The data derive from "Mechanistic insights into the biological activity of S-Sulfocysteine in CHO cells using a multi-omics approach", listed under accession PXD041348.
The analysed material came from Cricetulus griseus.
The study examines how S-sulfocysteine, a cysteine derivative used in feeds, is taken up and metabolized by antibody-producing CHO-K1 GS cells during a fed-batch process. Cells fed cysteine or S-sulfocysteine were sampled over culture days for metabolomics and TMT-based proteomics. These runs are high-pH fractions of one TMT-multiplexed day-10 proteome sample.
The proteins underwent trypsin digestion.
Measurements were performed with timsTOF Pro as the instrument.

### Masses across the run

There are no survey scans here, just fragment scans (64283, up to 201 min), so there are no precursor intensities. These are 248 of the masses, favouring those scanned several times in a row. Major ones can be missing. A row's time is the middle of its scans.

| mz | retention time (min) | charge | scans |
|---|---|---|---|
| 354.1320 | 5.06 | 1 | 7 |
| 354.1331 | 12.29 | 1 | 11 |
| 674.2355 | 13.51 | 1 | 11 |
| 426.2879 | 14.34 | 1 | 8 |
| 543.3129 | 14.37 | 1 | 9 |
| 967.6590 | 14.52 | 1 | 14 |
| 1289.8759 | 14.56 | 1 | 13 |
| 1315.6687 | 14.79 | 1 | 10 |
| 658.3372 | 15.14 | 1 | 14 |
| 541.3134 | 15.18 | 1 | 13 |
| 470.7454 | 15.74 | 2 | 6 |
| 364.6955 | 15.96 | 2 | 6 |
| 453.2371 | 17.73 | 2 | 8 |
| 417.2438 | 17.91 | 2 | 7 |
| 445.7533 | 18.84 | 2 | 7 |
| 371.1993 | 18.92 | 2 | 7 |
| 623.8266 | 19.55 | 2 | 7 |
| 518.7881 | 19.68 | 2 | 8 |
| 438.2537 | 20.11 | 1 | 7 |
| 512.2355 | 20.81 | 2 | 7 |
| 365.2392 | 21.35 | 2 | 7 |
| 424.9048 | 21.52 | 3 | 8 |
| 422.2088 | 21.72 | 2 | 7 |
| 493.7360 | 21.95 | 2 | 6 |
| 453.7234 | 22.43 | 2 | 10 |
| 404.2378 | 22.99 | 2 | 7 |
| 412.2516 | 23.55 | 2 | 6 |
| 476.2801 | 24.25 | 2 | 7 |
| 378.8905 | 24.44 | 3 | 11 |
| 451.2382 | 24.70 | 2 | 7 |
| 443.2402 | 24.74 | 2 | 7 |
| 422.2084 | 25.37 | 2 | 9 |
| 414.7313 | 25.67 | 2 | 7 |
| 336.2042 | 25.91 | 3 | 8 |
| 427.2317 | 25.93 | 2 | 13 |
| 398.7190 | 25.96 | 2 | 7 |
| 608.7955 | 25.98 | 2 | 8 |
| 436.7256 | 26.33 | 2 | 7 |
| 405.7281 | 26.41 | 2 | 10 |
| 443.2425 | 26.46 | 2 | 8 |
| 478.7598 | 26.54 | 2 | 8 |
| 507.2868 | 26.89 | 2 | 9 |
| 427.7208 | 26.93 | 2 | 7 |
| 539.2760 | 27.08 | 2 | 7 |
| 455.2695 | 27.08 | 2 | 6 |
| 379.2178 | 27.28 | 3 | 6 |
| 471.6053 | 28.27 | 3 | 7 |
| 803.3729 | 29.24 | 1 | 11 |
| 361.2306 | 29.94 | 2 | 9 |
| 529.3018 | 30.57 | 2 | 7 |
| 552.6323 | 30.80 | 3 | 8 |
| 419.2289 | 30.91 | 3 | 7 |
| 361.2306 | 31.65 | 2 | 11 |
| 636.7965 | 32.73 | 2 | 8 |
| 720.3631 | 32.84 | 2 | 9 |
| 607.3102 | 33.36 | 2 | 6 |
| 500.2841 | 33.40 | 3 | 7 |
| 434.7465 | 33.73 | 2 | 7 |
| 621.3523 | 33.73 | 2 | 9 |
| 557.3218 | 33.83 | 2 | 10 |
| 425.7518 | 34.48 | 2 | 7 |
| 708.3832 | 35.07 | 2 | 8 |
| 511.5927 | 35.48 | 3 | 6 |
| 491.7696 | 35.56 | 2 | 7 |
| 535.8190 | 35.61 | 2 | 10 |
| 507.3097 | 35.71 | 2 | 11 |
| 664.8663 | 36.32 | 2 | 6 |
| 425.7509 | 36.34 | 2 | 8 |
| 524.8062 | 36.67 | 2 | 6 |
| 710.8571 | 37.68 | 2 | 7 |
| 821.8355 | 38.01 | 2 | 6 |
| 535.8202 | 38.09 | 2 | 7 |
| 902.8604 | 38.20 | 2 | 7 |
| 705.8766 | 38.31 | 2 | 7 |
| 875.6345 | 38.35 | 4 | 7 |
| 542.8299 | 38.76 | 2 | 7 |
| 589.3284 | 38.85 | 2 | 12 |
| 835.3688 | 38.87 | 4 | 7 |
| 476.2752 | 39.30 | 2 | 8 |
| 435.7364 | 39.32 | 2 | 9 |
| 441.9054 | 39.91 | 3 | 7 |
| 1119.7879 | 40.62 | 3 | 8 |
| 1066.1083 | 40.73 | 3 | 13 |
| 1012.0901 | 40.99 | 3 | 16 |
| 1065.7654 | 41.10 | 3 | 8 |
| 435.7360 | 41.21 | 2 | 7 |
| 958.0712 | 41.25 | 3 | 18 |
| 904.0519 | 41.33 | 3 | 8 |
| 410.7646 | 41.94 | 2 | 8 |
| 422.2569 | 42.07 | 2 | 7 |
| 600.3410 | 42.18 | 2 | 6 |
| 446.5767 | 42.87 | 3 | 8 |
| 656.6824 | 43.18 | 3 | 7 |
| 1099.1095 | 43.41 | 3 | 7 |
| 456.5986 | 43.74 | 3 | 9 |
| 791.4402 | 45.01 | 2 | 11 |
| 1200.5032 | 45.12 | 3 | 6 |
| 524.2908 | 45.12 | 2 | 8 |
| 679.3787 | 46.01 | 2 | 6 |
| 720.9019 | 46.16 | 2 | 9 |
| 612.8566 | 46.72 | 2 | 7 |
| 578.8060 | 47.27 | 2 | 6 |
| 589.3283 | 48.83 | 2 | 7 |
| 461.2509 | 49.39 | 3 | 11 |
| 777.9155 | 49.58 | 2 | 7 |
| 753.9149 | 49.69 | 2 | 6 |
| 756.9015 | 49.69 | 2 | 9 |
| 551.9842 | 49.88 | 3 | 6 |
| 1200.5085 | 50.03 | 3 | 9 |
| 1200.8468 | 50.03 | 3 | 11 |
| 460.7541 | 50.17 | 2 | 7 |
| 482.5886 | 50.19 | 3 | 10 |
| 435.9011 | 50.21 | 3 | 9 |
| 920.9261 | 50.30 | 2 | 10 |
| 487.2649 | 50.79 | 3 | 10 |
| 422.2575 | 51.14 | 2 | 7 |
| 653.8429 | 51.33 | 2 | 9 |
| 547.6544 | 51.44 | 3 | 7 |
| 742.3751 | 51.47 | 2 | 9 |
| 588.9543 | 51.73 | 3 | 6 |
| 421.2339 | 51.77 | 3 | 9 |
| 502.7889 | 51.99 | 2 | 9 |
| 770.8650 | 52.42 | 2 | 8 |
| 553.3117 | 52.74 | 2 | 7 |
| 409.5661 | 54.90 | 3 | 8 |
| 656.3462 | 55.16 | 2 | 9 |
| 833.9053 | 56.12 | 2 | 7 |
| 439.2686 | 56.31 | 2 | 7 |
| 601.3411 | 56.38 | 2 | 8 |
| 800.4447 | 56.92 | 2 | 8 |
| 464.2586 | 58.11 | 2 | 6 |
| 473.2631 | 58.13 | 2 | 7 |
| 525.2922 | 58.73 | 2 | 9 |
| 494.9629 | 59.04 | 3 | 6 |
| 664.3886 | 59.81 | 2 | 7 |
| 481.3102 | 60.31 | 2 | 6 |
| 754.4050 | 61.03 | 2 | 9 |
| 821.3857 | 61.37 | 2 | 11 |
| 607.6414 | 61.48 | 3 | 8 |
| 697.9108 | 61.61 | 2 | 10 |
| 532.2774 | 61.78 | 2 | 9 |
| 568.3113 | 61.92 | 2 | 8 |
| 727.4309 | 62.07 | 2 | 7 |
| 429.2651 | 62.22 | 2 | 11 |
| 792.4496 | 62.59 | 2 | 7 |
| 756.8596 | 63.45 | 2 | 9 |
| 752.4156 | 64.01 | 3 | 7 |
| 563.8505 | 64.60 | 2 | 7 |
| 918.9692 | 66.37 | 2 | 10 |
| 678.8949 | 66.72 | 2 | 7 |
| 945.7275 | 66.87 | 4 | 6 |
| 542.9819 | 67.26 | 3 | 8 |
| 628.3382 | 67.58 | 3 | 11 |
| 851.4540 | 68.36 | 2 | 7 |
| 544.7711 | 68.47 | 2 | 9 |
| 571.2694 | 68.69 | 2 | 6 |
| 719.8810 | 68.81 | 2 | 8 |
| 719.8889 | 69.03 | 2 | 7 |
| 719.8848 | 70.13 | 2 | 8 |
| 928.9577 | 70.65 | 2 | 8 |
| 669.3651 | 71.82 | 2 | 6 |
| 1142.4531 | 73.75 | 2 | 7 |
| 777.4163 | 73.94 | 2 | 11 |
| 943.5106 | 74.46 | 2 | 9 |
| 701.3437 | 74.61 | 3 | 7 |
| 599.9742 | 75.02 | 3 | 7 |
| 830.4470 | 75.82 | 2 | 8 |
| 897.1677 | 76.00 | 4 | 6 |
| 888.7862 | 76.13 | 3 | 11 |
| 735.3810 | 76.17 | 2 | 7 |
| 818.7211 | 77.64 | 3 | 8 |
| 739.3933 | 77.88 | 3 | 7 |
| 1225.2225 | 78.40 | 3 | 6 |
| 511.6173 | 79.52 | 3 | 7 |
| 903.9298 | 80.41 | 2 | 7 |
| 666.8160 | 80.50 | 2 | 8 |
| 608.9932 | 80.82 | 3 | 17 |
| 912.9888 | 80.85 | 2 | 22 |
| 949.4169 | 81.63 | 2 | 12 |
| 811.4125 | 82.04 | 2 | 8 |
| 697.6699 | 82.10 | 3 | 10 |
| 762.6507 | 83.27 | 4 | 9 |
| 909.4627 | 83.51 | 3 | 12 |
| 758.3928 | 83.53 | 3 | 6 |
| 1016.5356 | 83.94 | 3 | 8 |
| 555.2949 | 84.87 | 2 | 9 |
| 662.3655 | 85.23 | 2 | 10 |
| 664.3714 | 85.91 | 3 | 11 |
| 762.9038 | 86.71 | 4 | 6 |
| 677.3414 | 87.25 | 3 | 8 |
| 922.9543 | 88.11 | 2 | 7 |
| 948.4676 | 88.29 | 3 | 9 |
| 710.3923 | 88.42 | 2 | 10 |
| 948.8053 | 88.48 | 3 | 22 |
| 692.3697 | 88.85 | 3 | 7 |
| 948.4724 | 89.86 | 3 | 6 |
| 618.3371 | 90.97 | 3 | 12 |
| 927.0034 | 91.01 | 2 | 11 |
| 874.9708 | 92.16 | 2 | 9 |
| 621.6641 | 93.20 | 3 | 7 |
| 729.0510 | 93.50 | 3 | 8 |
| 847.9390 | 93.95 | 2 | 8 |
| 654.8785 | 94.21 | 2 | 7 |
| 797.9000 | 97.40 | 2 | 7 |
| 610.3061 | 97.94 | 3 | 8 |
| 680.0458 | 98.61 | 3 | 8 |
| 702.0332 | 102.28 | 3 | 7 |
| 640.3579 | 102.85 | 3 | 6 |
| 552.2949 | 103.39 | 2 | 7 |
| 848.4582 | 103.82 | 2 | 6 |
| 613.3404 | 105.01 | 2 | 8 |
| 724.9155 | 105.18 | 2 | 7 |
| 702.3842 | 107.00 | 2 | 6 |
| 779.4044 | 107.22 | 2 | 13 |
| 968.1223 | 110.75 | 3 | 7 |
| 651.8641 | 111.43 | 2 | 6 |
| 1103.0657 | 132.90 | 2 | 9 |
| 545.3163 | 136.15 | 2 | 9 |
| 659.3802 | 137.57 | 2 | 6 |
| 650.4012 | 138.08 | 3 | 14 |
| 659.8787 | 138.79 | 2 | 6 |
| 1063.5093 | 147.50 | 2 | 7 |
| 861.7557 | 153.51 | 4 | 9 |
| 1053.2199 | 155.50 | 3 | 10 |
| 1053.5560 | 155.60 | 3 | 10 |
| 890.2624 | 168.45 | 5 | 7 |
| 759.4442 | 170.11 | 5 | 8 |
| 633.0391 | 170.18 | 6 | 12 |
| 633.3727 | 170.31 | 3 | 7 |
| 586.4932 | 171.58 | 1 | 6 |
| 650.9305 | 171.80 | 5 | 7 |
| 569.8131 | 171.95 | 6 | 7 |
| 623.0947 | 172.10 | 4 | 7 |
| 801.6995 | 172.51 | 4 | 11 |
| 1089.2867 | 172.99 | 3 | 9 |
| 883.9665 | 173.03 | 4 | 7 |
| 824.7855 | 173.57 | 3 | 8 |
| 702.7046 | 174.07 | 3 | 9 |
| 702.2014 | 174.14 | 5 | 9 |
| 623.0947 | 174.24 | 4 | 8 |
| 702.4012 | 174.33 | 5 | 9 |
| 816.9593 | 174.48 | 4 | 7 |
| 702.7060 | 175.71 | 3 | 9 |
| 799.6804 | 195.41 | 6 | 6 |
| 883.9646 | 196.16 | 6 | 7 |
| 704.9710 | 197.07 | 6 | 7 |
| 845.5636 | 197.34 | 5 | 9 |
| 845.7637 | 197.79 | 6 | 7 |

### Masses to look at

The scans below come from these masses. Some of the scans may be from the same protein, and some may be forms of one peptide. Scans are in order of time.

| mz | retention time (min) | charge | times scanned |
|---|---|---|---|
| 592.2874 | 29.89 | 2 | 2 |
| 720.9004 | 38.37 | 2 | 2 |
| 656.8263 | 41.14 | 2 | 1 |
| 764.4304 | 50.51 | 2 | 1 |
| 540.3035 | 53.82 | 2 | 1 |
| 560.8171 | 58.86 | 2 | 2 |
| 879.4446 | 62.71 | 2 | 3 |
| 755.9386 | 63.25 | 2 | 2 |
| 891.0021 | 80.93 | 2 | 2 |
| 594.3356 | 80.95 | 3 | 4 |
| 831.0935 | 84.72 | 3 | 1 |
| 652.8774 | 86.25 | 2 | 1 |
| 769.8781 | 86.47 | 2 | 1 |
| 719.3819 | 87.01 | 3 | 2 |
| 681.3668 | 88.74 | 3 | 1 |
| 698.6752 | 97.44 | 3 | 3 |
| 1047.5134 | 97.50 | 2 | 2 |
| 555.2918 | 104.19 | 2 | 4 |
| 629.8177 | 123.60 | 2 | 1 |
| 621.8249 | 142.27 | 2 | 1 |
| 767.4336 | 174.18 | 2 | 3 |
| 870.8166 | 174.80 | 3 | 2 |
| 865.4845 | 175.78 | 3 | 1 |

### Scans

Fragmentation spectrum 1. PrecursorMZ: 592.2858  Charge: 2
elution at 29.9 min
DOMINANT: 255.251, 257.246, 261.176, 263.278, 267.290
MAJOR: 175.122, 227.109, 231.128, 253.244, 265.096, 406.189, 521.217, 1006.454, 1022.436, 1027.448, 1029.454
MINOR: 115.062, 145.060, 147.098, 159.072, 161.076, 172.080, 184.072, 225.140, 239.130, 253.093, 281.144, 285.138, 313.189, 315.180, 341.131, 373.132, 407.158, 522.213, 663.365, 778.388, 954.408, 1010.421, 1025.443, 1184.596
Peptide candidates:
#1 (tmtpro)-SGVDDC(cam)AR [55%]
#2 something unlisted [45%]
Source protein: Pre-B-cell leukemia transcription factor-interacting protein 1 isoform X1 (Pbxip1, A0A9J7J9V7), if the peptide is right
Fragment assignments: 175.122 y1+, 406.189 y3+, 521.217 y4+, 663.365 b4+, 778.388 b5+

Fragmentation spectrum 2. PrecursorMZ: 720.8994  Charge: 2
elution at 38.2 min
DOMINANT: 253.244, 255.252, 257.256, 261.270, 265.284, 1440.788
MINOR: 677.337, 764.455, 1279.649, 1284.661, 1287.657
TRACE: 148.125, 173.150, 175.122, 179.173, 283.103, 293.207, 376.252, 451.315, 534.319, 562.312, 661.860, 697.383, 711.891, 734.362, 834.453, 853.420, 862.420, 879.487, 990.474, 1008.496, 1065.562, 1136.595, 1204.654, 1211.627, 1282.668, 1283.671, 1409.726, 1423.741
Peptide candidates:
#1 (tmtpro)-AGEDGQQK(tmtpro) [90%]
Source protein: Pre-mRNA-splicing factor ISY1 homolog (Isy1, G3HID7)
Fragment assignments: 376.252 b1+, 451.315 y1+, 534.319 a3+, 562.312 b3+, 677.337 b4+, 711.891 precursor-H2O++, 734.362 b5+, 764.455 y4+, 862.420 b6+, 879.487 y5+, 990.474 b7+, 1065.562 y7+, 1440.788 precursor+

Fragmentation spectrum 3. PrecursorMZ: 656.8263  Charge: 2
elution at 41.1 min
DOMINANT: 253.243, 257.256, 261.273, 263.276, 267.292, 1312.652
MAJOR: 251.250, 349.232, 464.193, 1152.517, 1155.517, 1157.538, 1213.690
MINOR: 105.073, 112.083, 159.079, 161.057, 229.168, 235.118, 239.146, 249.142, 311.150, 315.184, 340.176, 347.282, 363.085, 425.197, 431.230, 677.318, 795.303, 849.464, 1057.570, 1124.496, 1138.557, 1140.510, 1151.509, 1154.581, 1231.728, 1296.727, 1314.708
Peptide candidates:
#1 (tmtpro)-TLSQDEC(cam)R [90%]
Source protein: Pleckstrin homology domain-containing family A member 5 isoform X8 (Plekha5, A0A9J7GJ45)
Fragment assignments: 464.193 y3+, 849.464 b5+, 1138.557 b7+, 1312.652 precursor+

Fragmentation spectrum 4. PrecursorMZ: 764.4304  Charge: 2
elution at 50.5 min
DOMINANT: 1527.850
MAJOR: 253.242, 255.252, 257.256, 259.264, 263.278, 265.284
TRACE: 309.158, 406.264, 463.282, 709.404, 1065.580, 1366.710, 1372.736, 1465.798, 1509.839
Peptide candidates:
#1 (tmtpro)-TGPGTTEEK(tmtpro) [90%]
Source protein: Pleckstrin homology domain-containing family A member 5 isoform X8 (Plekha5, A0A9J7GJ45)
Fragment assignments: 406.264 b1+, 463.282 b2+, 709.404 y3+, 1065.580 y7+, 1527.850 precursor+

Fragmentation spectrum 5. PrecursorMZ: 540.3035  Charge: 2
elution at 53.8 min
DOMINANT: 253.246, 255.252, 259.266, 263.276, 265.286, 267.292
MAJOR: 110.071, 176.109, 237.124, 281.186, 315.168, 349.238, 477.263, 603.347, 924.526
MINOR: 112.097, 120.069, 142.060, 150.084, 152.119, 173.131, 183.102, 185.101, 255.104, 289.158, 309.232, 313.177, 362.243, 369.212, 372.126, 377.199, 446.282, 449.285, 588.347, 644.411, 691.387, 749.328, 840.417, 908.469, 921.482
Peptide candidates:
#1 (tmtpro)-GDITVDR [25%]
#2 something unlisted [75%]
Source protein: Pleckstrin homology domain-containing family A member 5 isoform X8 (Plekha5, A0A9J7GJ45), if the peptide is right
Fragment assignments: 237.124 y4-NH3++, 362.243 b1+, 477.263 b2+, 603.347 y5+, 691.387 b4+

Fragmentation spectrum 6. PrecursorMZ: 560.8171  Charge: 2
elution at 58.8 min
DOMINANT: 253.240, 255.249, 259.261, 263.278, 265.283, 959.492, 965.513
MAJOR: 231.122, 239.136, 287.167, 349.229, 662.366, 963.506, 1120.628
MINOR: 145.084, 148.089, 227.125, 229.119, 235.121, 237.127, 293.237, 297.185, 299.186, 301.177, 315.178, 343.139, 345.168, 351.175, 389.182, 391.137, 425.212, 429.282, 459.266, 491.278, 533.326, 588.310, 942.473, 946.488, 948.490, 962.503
Peptide candidates: unknown

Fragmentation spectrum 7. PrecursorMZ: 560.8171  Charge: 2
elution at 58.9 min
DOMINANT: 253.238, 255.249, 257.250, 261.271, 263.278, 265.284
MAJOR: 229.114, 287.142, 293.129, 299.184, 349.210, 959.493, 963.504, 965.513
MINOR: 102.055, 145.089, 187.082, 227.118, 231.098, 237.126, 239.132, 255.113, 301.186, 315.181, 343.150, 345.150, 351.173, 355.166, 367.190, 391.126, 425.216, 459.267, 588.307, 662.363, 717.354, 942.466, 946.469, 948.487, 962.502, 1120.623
Peptide candidates:
#1 (tmtpro)-VEELGNR [60%]
#2 something unlisted [40%]
Source protein: Pre-B-cell leukemia transcription factor-interacting protein 1 isoform X1 (Pbxip1, A0A9J7J9V7), if the peptide is right
Fragment assignments: 102.055 immonium E, 459.267 y4+, 588.307 y5+, 662.363 b3+, 717.354 y6+, 1120.623 precursor+

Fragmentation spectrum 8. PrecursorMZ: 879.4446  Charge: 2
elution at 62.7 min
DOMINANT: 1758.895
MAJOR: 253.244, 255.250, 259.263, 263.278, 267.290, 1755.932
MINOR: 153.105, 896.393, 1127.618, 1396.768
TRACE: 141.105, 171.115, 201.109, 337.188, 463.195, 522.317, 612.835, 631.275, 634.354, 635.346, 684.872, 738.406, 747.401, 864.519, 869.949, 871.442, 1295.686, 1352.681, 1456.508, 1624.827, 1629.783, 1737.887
Peptide candidates:
#1 (tmtpro)-GREPSPAQPATPMD [85%]
#2 something unlisted [15%]
Source protein: Pre-B-cell leukemia transcription factor-interacting protein 1 isoform X1 (Pbxip1, A0A9J7J9V7)
Fragment assignments: 612.835 b9++, 631.275 y6+, 738.406 b12-H2O++, 747.401 b12++, 1127.618 b8+, 1295.686 b10+, 1396.768 b11+, 1624.827 b13+

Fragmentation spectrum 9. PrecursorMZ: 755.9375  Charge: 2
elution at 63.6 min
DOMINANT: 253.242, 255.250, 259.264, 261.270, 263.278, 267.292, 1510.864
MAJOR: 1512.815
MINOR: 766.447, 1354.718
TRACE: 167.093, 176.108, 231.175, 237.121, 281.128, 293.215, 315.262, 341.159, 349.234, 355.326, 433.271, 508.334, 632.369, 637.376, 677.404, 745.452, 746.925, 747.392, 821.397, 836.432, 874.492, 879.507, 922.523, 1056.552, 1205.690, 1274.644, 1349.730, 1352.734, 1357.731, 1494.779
Peptide candidates:
#1 (tmtpro)-QAQLEEGK(tmtpro) [90%]
Source protein: Pre-mRNA-splicing factor ISY1 homolog (Isy1, G3HID7)
Fragment assignments: 433.271 b1+, 508.334 y2+, 632.369 b3+, 637.376 y3+, 745.452 b4+, 746.925 precursor-H2O++, 874.492 b5+, 879.507 y5+, 1510.864 precursor+

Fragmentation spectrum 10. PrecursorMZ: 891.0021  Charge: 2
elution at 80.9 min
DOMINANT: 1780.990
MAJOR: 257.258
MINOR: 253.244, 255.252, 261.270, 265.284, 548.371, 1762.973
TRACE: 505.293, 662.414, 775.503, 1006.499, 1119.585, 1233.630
Peptide candidates:
#1 (tmtpro)-EAATAEELNPK(tmtpro) [90%]
Source protein: Nucleosome assembly protein 1-like 4 (Nap1l4, A0A8C2MEZ2)
Fragment assignments: 505.293 b2+, 548.371 y2+, 662.414 y3+, 775.503 y4+, 1006.499 b7+, 1119.585 b8+, 1233.630 b9+, 1780.990 precursor+

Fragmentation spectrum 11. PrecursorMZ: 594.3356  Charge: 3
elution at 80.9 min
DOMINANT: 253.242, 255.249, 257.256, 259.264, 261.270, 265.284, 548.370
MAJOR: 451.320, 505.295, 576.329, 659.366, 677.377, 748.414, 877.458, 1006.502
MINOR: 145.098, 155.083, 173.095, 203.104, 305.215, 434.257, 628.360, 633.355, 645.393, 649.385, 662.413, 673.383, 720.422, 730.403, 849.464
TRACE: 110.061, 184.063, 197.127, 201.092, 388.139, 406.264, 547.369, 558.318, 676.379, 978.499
The same neutral mass as scan 10, in a different charge state and at about the same time. Shared peaks include that scan's b2+, b7+, y2+ and y3+.
Peptide candidates:
#1 (tmtpro)-EAATAEELNPK(tmtpro) [99%]
Source protein: Nucleosome assembly protein 1-like 4 (Nap1l4, A0A8C2MEZ2)
Fragment assignments: 305.215 intact tag, 406.264 a1+, 434.257 b1+, 451.320 y1+, 505.295 b2+, 548.370 y2+, 558.318 b3-H2O+, 576.329 b3+, 645.393 y3-NH3+, 649.385 a4+, 659.366 b4-H2O+, 662.413 y3+, 677.377 b4+, 720.422 a5+, 730.403 b5-H2O+, 748.414 b5+, 849.464 a6+, 877.458 b6+, 978.499 a7+, 1006.502 b7+

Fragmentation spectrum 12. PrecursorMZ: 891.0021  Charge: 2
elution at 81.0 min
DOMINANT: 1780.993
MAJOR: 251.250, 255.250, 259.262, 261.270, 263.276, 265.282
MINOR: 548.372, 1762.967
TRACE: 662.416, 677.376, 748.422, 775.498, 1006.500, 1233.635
The same precursor as scan 10 and at about the same time. Recurring here: scan 10's b7+, b9+, y2+, y3+ and y4+.
Peptide candidates:
#1 (tmtpro)-EAATAEELNPK(tmtpro) [90%]
Source protein: Nucleosome assembly protein 1-like 4 (Nap1l4, A0A8C2MEZ2)
Fragment assignments: 548.372 y2+, 662.416 y3+, 677.376 b4+, 748.422 b5+, 775.498 y4+, 1006.500 b7+, 1233.635 b9+, 1780.993 precursor+

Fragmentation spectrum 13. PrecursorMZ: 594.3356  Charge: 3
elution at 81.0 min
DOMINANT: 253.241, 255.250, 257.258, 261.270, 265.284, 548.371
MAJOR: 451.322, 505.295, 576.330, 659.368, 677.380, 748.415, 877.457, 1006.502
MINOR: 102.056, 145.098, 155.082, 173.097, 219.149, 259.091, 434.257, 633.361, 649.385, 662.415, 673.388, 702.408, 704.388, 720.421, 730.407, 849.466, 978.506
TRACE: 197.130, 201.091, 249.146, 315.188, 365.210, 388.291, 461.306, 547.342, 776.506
The same precursor as scan 11 and at about the same time. Recurring here: scan 11's b3+, b4+, b5+, b6+, b7+, y1+, y2+ and y3+.
Peptide candidates:
#1 (tmtpro)-EAATAEELNPK(tmtpro) [99%]
Source protein: Nucleosome assembly protein 1-like 4 (Nap1l4, A0A8C2MEZ2)
Fragment assignments: 102.056 immonium E, 434.257 b1+, 451.322 y1+, 505.295 b2+, 548.371 y2+, 576.330 b3+, 649.385 a4+, 659.368 b4-H2O+, 662.415 y3+, 677.380 b4+, 720.421 a5+, 730.407 b5-H2O+, 748.415 b5+, 849.466 a6+, 877.457 b6+, 978.506 a7+, 1006.502 b7+

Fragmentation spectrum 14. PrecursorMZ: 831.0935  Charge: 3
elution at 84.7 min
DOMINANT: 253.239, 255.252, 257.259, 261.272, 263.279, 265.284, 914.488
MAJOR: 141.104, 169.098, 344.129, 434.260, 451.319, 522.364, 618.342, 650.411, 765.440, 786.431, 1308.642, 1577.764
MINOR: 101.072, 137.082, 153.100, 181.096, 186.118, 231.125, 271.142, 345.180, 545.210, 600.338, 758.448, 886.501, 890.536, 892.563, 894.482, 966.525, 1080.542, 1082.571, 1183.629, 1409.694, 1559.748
Peptide candidates:
#1 (tmtpro)-EPSPAQPATPMDAEDQAK(tmtpro) [99%]
Source protein: Pre-B-cell leukemia transcription factor-interacting protein 1 isoform X1 (Pbxip1, A0A9J7J9V7)
Fragment assignments: 101.072 immonium Q, 344.129 int. PMD, 434.260 b1+, 451.319 y1+, 522.364 y2+, 600.338 b3-H2O+, 618.342 b3+, 650.411 y3+, 765.440 y4+, 786.431 b5+, 894.482 y5+, 914.488 b6+, 1080.542 y7+, 1082.571 b8+, 1183.629 b9+, 1308.642 y9+, 1409.694 y10+, 1559.748 y12-H2O+, 1577.764 y12+

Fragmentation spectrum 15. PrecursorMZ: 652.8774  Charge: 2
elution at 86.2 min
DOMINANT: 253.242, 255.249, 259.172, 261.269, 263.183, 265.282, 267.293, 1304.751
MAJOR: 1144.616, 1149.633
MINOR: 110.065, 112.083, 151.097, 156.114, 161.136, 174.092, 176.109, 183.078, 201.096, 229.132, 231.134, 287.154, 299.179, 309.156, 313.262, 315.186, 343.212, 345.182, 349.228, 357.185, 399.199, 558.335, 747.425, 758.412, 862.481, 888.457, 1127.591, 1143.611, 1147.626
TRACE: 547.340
Peptide candidates:
#1 (tmtpro)-LEAEAQALR [90%]
Source protein: Pre-B-cell leukemia transcription factor-interacting protein 1 isoform X1 (Pbxip1, A0A9J7J9V7)
Fragment assignments: 547.340 b2+, 558.335 y5+, 747.425 b4+, 758.412 y7+, 1304.751 precursor+

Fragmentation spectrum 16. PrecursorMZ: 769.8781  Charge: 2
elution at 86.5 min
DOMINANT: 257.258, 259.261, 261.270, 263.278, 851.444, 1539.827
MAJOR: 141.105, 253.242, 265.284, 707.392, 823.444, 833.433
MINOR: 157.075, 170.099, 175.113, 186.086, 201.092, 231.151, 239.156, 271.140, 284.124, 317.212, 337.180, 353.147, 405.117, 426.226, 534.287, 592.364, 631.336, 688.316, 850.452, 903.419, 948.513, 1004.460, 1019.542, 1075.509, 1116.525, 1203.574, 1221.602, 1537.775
Peptide candidates:
#1 (tmtpro)-SLSDGSPADSVEA [99%]
Source protein: Nucleosome assembly protein 1-like 4 (Nap1l4, A0A8C2MEZ2)
Fragment assignments: 284.124 int. PAD, 592.364 b3+, 688.316 y7+, 707.392 b4+, 833.433 b6-H2O+, 851.444 b6+, 948.513 b7+, 1019.542 b8+, 1203.574 b10-H2O+, 1221.602 b10+

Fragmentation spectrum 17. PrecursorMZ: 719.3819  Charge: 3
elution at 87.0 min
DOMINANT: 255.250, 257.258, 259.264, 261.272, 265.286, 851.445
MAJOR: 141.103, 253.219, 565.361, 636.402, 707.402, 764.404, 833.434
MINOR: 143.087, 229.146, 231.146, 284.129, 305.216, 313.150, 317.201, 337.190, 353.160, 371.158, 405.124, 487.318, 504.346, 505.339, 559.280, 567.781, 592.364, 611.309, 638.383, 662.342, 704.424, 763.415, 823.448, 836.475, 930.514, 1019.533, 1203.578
Compared with scan 16, the neutral mass is about 617.38 Da heavier. Shared peaks include that scan's b3+, b4+, b6+ and b8+.
Peptide candidates:
#1 (tmtpro)-SLSDGSPADSVEAAK(tmtpro)N [99%]
Source protein: Nucleosome assembly protein 1-like 4 (Nap1l4, A0A8C2MEZ2)
Fragment assignments: 305.216 intact tag, 313.150 int. GSPA, 371.158 int. SPAD, 487.318 b2-H2O+, 505.339 b2+, 565.361 y2+, 592.364 b3+, 636.402 y3+, 704.424 int. EAAK(tmtpro), 707.402 b4+, 764.404 b5+, 823.448 a6+, 833.434 b6-H2O+, 836.475 y5+, 851.445 b6+, 1019.533 b8+, 1203.578 b10-H2O+

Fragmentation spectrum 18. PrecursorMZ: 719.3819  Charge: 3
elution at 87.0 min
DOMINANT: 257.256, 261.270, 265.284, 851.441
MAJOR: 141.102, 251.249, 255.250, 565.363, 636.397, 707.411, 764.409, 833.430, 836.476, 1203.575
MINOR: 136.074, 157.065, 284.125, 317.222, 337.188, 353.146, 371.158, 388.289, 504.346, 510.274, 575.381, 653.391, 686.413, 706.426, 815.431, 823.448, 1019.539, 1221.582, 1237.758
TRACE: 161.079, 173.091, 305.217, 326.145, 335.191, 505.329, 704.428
The same precursor as scan 17 and at about the same time. Shared peaks include scan 17's b2+, b5+, b6+, b8+, y2+, y3+ and y5+.
Peptide candidates:
#1 (tmtpro)-SLSDGSPADSVEAAK(tmtpro)N [99%]
Source protein: Nucleosome assembly protein 1-like 4 (Nap1l4, A0A8C2MEZ2)
Fragment assignments: 284.125 int. PAD, 371.158 int. SPAD, 505.329 b2+, 565.363 y2+, 575.381 int. AAK(tmtpro), 636.397 y3+, 704.428 int. EAAK(tmtpro), 764.409 b5+, 823.448 a6+, 833.430 b6-H2O+, 836.476 y5+, 851.441 b6+, 1019.539 b8+, 1203.575 b10-H2O+, 1221.582 b10+

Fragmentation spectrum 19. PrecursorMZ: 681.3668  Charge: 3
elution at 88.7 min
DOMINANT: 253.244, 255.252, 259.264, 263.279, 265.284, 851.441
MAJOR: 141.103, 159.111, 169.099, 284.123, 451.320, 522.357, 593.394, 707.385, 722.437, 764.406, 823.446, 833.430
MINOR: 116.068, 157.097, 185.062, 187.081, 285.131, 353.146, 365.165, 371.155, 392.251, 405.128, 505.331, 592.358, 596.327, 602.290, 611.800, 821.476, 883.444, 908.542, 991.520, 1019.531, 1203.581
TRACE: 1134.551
Compared with scan 17, the neutral mass is about 114.05 Da lighter. The peaks in common include scan 17's b2+, b3+, b4+, b5+, b6+ and b8+. Shifted by that mass: scan 17's y2+ to 451.320 (y1+ here), y3+ to 522.357 (y2+ here), y5+ to 722.437 (y4+ here).
Peptide candidates:
#1 (tmtpro)-SLSDGSPADSVEAAK(tmtpro) [99%]
Source protein: Nucleosome assembly protein 1-like 4 (Nap1l4, A0A8C2MEZ2)
Fragment assignments: 284.123 int. PAD, 371.155 int. SPAD, 392.251 b1+, 451.320 y1+, 505.331 b2+, 522.357 y2+, 592.358 b3+, 593.394 y3+, 596.327 y9++, 707.385 b4+, 722.437 y4+, 764.406 b5+, 823.446 a6+, 833.430 b6-H2O+, 851.441 b6+, 908.542 y6+, 1019.531 b8+, 1134.551 b9+, 1203.581 b10-H2O+

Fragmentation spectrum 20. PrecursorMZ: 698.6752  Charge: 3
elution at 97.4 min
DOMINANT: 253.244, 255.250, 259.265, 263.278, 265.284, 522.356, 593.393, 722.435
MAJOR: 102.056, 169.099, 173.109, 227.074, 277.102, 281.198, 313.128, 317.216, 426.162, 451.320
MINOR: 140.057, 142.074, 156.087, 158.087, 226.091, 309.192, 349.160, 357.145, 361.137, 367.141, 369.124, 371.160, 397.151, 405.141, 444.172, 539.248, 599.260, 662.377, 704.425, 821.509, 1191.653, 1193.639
Against scan 19, the neutral mass is about 51.93 Da heavier. The peaks in common include scan 19's y1+, y2+, y3+ and y4+. Moved by the same mass: scan 19's b1+ to 444.172 (b4+ here).
Peptide candidates:
#1 (ac)-AENSLSDGSPADSVEAAK(tmtpro) [90%]
Source protein: Nucleosome assembly protein 1-like 4 (Nap1l4, A0A8C2MEZ2)
Fragment assignments: 102.056 immonium E, 426.162 b4-H2O+, 444.172 b4+, 451.320 y1+, 522.356 y2+, 539.248 b5-H2O+, 593.393 y3+, 704.425 y4-H2O+, 722.435 y4+, 821.509 y5+, 1191.653 y9+

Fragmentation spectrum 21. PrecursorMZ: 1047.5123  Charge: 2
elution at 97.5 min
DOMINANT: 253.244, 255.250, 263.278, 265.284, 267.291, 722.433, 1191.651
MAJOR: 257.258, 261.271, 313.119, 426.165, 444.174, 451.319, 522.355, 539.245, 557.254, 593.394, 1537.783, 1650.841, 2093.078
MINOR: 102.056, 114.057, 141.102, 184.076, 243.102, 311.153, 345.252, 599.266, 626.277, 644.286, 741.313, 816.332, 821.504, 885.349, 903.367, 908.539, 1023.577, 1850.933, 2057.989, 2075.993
Same neutral mass as scan 20, in a different charge state and at about the same time. Shared peaks include scan 20's b4+, y1+, y2+, y3+, y4+, y5+ and y9+.
Peptide candidates:
#1 (ac)-AENSLSDGSPADSVEAAK(tmtpro) [99%]
Source protein: Nucleosome assembly protein 1-like 4 (Nap1l4, A0A8C2MEZ2)
Fragment assignments: 102.056 immonium E, 114.057 b1+, 243.102 b2+, 426.165 b4-H2O+, 444.174 b4+, 451.319 y1+, 522.355 y2+, 539.245 b5-H2O+, 557.254 b5+, 593.394 y3+, 599.266 int. PADSVE, 626.277 b6-H2O+, 644.286 b6+, 722.433 y4+, 741.313 b7-H2O+, 816.332 b8+, 821.504 y5+, 885.349 b9-H2O+, 903.367 b9+, 908.539 y6+, 1023.577 y7+, 1191.651 y9+, 1537.783 y13+, 1650.841 y14+

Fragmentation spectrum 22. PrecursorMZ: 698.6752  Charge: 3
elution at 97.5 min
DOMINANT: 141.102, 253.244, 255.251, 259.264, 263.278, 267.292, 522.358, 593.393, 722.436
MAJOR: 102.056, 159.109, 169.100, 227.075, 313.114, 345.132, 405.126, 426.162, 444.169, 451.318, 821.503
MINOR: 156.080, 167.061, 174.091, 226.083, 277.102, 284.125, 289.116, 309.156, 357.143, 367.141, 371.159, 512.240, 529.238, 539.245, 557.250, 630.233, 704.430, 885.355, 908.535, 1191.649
Same precursor as scan 20 and at about the same time. Shared peaks include that scan's b4+, y1+, y2+, y3+, y4+, y5+ and y9+.
Peptide candidates:
#1 (ac)-AENSLSDGSPADSVEAAK(tmtpro) [99%]
Source protein: Nucleosome assembly protein 1-like 4 (Nap1l4, A0A8C2MEZ2)
Fragment assignments: 102.056 immonium E, 284.125 int. PAD, 357.143 b3+, 426.162 b4-H2O+, 444.169 b4+, 451.318 y1+, 522.358 y2+, 539.245 b5-H2O+, 557.250 b5+, 593.393 y3+, 704.430 y4-H2O+, 722.436 y4+, 821.503 y5+, 885.355 b9-H2O+, 908.535 y6+, 1191.649 y9+

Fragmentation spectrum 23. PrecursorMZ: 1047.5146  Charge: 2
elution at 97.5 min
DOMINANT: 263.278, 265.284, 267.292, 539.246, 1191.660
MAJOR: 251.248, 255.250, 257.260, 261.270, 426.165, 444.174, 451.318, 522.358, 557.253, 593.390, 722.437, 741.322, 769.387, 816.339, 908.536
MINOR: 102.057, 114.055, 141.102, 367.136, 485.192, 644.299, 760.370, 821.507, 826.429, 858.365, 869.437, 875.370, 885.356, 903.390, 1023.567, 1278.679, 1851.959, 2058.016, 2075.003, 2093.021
Same precursor as scan 21 and at about the same time. Shared peaks include scan 21's y1+, y2+, y3+, y4+, y5+, y6+, y7+ and y9+.
Peptide candidates:
#1 (ac)-AENSLSDGSPADSVEAAK(tmtpro) [99%]
Source protein: Nucleosome assembly protein 1-like 4 (Nap1l4, A0A8C2MEZ2)
Fragment assignments: 114.055 b1+, 426.165 b4-H2O+, 444.174 b4+, 451.318 y1+, 522.358 y2+, 539.246 b5-H2O+, 557.253 b5+, 593.390 y3+, 644.299 b6+, 722.437 y4+, 760.370 y13-H2O++, 769.387 y13++, 816.339 b8+, 821.507 y5+, 869.437 y15++, 885.356 b9-H2O+, 908.536 y6+, 1023.567 y7+, 1191.660 y9+, 1278.679 y10+, 1851.959 y16+

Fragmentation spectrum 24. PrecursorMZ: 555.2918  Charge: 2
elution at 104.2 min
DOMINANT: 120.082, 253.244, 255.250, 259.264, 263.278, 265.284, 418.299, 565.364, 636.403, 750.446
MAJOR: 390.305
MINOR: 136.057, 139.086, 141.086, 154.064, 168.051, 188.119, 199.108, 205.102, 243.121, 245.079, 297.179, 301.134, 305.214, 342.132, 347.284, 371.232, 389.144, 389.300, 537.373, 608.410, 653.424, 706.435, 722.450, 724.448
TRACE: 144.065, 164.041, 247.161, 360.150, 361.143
Peptide candidates:
#1 (tmtpro)-IFANPED [85%]
#2 something unlisted [15%]
Source protein: Microsomal glutathione S-transferase 1 (H671_8g19410, A0A061HWY0)
Fragment assignments: 120.082 immonium F, 245.079 y2-H2O+, 305.214 intact tag, 342.132 y3-H2O+, 390.305 a1+, 418.299 b1+, 537.373 a2+, 565.364 b2+, 608.410 a3+, 636.403 b3+, 722.450 a4+, 750.446 b4+

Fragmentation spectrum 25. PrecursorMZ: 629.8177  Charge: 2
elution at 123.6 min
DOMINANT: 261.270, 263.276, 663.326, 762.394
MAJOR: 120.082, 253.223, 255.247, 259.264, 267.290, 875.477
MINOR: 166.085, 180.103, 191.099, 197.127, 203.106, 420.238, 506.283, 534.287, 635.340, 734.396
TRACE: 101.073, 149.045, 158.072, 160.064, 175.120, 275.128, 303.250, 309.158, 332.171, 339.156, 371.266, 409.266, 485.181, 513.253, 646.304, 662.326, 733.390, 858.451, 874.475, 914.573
Peptide candidates:
#1 (tmtpro)-DNEVLM(ox)AF [99%]
Source protein: Microsomal glutathione S-transferase 1 (H671_8g19410, A0A061HWY0)
Fragment assignments: 120.082 immonium F, 166.085 y1+, 420.238 b1+, 506.283 a2+, 534.287 b2+, 635.340 a3+, 646.304 b3-NH3+, 663.326 b3+, 734.396 a4+, 762.394 b4+, 858.451 b5-NH3+, 875.477 b5+

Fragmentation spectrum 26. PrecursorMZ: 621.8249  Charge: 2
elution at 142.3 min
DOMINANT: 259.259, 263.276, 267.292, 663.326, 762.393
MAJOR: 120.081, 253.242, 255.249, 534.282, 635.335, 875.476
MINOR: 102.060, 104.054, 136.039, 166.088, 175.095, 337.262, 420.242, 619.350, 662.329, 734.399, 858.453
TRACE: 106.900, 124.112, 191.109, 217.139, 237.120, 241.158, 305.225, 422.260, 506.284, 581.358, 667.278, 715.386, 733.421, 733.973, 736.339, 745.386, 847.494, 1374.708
Compared with scan 25, this peptide measures about 15.99 Da lighter. The peaks in common include that scan's b1+, b2+, b3+, b4+, b5+ and y1+.
Peptide candidates:
#1 (tmtpro)-DNEVLMAF [90%]
Source protein: Microsomal glutathione S-transferase 1 (H671_8g19410, A0A061HWY0)
Fragment assignments: 104.054 immonium M, 120.081 immonium F, 166.088 y1+, 237.120 y2+, 420.242 b1+, 506.284 a2+, 534.282 b2+, 635.335 a3+, 663.326 b3+, 734.399 a4+, 762.393 b4+, 858.453 b5-NH3+, 875.476 b5+

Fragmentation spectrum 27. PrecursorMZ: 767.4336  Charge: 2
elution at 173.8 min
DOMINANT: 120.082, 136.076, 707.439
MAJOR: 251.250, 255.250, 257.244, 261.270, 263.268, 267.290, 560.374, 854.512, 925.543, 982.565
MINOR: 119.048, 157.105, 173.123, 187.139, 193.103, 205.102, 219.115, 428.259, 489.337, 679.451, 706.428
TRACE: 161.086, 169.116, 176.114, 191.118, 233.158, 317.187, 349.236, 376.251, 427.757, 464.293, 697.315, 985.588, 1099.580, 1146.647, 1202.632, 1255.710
Peptide candidates:
#1 (tmtpro)-ALAFFAGYGVTL [99%]
Source protein: Microsomal glutathione S-transferase 1 (H671_8g19410, A0A061HWY0)
Fragment assignments: 120.082 immonium F, 136.076 immonium Y, 376.251 b1+, 489.337 b2+, 560.374 b3+, 707.439 b4+, 854.512 b5+, 925.543 b6+, 982.565 b7+, 1202.632 b9+

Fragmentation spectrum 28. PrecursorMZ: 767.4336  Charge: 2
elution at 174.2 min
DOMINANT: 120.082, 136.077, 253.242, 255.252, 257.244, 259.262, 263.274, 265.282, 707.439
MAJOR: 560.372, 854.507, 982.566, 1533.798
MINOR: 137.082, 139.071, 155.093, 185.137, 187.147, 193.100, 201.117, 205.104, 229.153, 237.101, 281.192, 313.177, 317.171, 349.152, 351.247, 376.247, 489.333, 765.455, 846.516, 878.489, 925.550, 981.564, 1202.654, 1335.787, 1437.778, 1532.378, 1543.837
The same precursor as scan 27 and at about the same time. The peaks in common include scan 27's b1+, b2+, b3+, b4+, b5+, b6+, b7+ and b9+.
Peptide candidates:
#1 (tmtpro)-ALAFFAGYGVTL [99%]
Source protein: Microsomal glutathione S-transferase 1 (H671_8g19410, A0A061HWY0)
Fragment assignments: 120.082 immonium F, 136.077 immonium Y, 137.082 immonium Y isotope, 349.152 int. AGYG, 376.247 b1+, 489.333 b2+, 560.372 b3+, 707.439 b4+, 854.507 b5+, 925.550 b6+, 982.566 b7+, 1202.654 b9+

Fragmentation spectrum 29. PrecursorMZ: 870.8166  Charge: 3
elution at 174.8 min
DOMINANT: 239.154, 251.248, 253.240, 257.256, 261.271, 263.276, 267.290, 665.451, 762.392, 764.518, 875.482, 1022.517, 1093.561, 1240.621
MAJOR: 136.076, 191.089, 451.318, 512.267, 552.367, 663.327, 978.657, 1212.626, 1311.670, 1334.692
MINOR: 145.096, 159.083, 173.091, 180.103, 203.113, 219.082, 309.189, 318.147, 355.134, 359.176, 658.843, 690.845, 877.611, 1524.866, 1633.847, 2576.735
Against scan 25, the neutral mass is about 1351.81 Da heavier. Shared peaks include scan 25's b3+, b4+ and b5+.
Peptide candidates:
#1 (tmtpro)-DNEVLM(ox)AFASYATIVLTK(tmtpro) [99%]
Source protein: Microsomal glutathione S-transferase 1 (H671_8g19410, A0A061HWY0)
Fragment assignments: 136.076 immonium Y, 145.096 int. AT-CO, 173.091 int. AT, 219.082 int. M(ox)A, 451.318 y1+, 552.367 y2+, 663.327 b3+, 665.451 y3+, 762.392 b4+, 764.518 y4+, 875.482 b5+, 877.611 y5+, 978.657 y6+, 1022.517 b6+, 1093.561 b7+, 1212.626 a8+, 1240.621 b8+, 1311.670 b9+, 1334.692 b10-CH4SO+

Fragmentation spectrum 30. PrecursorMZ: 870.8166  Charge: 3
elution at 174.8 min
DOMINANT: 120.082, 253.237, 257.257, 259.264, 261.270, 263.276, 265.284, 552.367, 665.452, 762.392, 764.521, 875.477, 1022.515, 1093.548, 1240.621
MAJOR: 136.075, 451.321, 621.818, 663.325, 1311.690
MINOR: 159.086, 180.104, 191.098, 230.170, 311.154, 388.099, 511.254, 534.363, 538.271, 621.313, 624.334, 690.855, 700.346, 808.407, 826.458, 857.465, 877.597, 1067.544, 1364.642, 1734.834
The same precursor as scan 29 and at about the same time. Shared peaks include that scan's b6+, b7+, b8+, y1+, y2+, y3+, y4+ and y5+.
Peptide candidates:
#1 (tmtpro)-DNEVLM(ox)AFASYATIVLTK(tmtpro) [99%]
Source protein: Microsomal glutathione S-transferase 1 (H671_8g19410, A0A061HWY0)
Fragment assignments: 120.082 immonium F, 136.075 immonium Y, 451.321 y1+, 534.363 y2-H2O+, 552.367 y2+, 663.325 b3+, 665.452 y3+, 762.392 b4+, 764.521 y4+, 857.465 b5-H2O+, 875.477 b5+, 877.597 y5+, 1022.515 b6+, 1093.548 b7+, 1240.621 b8+

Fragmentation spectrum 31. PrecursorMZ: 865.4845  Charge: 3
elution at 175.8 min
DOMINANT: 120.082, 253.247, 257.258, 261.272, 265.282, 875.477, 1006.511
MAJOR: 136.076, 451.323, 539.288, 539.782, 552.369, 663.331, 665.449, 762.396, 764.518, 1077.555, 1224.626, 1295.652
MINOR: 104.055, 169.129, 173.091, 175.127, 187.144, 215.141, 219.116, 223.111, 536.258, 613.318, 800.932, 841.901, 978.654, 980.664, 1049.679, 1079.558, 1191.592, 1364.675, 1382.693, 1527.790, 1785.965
Against scan 29, this peptide measures about 16.00 Da lighter. Shared peaks include scan 29's b3+, b4+, b5+, y1+, y2+, y3+, y4+ and y6+. Moved by the same mass: scan 29's b6+ to 1006.511, b7+ to 1077.555, b8+ to 1224.626, b9+ to 1295.652.
Peptide candidates:
#1 (tmtpro)-DNEVLMAFASYATIVLTK(tmtpro) [99%]
Source protein: Microsomal glutathione S-transferase 1 (H671_8g19410, A0A061HWY0)
Fragment assignments: 104.055 immonium M, 120.082 immonium F, 136.076 immonium Y, 173.091 int. AT, 451.323 y1+, 552.369 y2+, 663.331 b3+, 665.449 y3+, 762.396 b4+, 764.518 y4+, 875.477 b5+, 978.654 y6+, 1006.511 b6+, 1049.679 y7+, 1077.555 b7+, 1224.626 b8+, 1295.652 b9+, 1364.675 b10-H2O+, 1382.693 b10+

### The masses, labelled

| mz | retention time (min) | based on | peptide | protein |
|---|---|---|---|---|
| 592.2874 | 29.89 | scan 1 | (tmtpro)-SGVDDC(cam)AR (uncertain) | Pbxip1, if the peptide is right |
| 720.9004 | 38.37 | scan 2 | (tmtpro)-AGEDGQQK(tmtpro) | Isy1 |
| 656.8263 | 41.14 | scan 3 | (tmtpro)-TLSQDEC(cam)R | Plekha5 |
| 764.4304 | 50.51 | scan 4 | (tmtpro)-TGPGTTEEK(tmtpro) | Plekha5 |
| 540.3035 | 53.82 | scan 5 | (tmtpro)-GDITVDR (only a guess) | Plekha5, if the peptide is right |
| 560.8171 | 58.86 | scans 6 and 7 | (tmtpro)-VEELGNR (uncertain) | Pbxip1, if the peptide is right |
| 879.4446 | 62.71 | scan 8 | (tmtpro)-GREPSPAQPATPMD | Pbxip1 |
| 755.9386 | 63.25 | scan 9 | (tmtpro)-QAQLEEGK(tmtpro) | Isy1 |
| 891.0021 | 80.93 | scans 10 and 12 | (tmtpro)-EAATAEELNPK(tmtpro) | Nap1l4 |
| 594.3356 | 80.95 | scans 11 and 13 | (tmtpro)-EAATAEELNPK(tmtpro) | Nap1l4 |
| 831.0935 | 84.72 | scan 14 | (tmtpro)-EPSPAQPATPMDAEDQAK(tmtpro) | Pbxip1 |
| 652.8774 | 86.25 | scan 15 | (tmtpro)-LEAEAQALR | Pbxip1 |
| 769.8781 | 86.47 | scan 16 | (tmtpro)-SLSDGSPADSVEA | Nap1l4 |
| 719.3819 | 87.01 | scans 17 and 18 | (tmtpro)-SLSDGSPADSVEAAK(tmtpro)N | Nap1l4 |
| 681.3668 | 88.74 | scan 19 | (tmtpro)-SLSDGSPADSVEAAK(tmtpro) | Nap1l4 |
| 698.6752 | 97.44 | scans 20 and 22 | (ac)-AENSLSDGSPADSVEAAK(tmtpro) | Nap1l4 |
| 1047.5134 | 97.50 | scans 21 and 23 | (ac)-AENSLSDGSPADSVEAAK(tmtpro) | Nap1l4 |
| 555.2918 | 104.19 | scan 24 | (tmtpro)-IFANPED | Microsomal glutathione S-transferase 1 (A0A061HWY0) |
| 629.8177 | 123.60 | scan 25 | (tmtpro)-DNEVLM(ox)AF | Microsomal glutathione S-transferase 1 (A0A061HWY0) |
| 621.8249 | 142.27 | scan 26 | (tmtpro)-DNEVLMAF | Microsomal glutathione S-transferase 1 (A0A061HWY0) |
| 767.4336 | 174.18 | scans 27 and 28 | (tmtpro)-ALAFFAGYGVTL | Microsomal glutathione S-transferase 1 (A0A061HWY0) |
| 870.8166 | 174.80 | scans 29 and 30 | (tmtpro)-DNEVLM(ox)AFASYATIVLTK(tmtpro) | Microsomal glutathione S-transferase 1 (A0A061HWY0) |
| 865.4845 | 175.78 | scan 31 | (tmtpro)-DNEVLMAFASYATIVLTK(tmtpro) | Microsomal glutathione S-transferase 1 (A0A061HWY0) |

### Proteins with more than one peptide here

- Scans 2 and 9: 2 peptides of Pre-mRNA-splicing factor ISY1 homolog (Isy1, G3HID7). These scans cover residues 17-24 and 231-238 of its 285 residues.
- Scans 3 and 4: 2 peptides of Pleckstrin homology domain-containing family A member 5 isoform X8 (Plekha5, A0A9J7GJ45). These scans cover residues 484-492 and 617-624 of its 1179 residues. Scan 5 may belong here too.
- Scans 8, 14 and 15: 3 peptides of Pre-B-cell leukemia transcription factor-interacting protein 1 isoform X1 (Pbxip1, A0A9J7J9V7). These scans cover residues 162-181 and 387-395 of its 805 residues. Scans 1 and 7 may belong here too.
- Scans 10, 11, 12, 13, 16, 17, 18, 19, 20, 21, 22 and 23: 5 peptides of Nucleosome assembly protein 1-like 4 (Nap1l4, A0A8C2MEZ2). These scans cover residues 2-20 and 147-157 of its 386 residues.
- Scans 24, 25, 26, 27, 28, 29, 30 and 31: 4 peptides of Microsomal glutathione S-transferase 1 (H671_8g19410, A0A061HWY0). These scans cover residues 100-117, 134-140 and 222-233 of its 246 residues.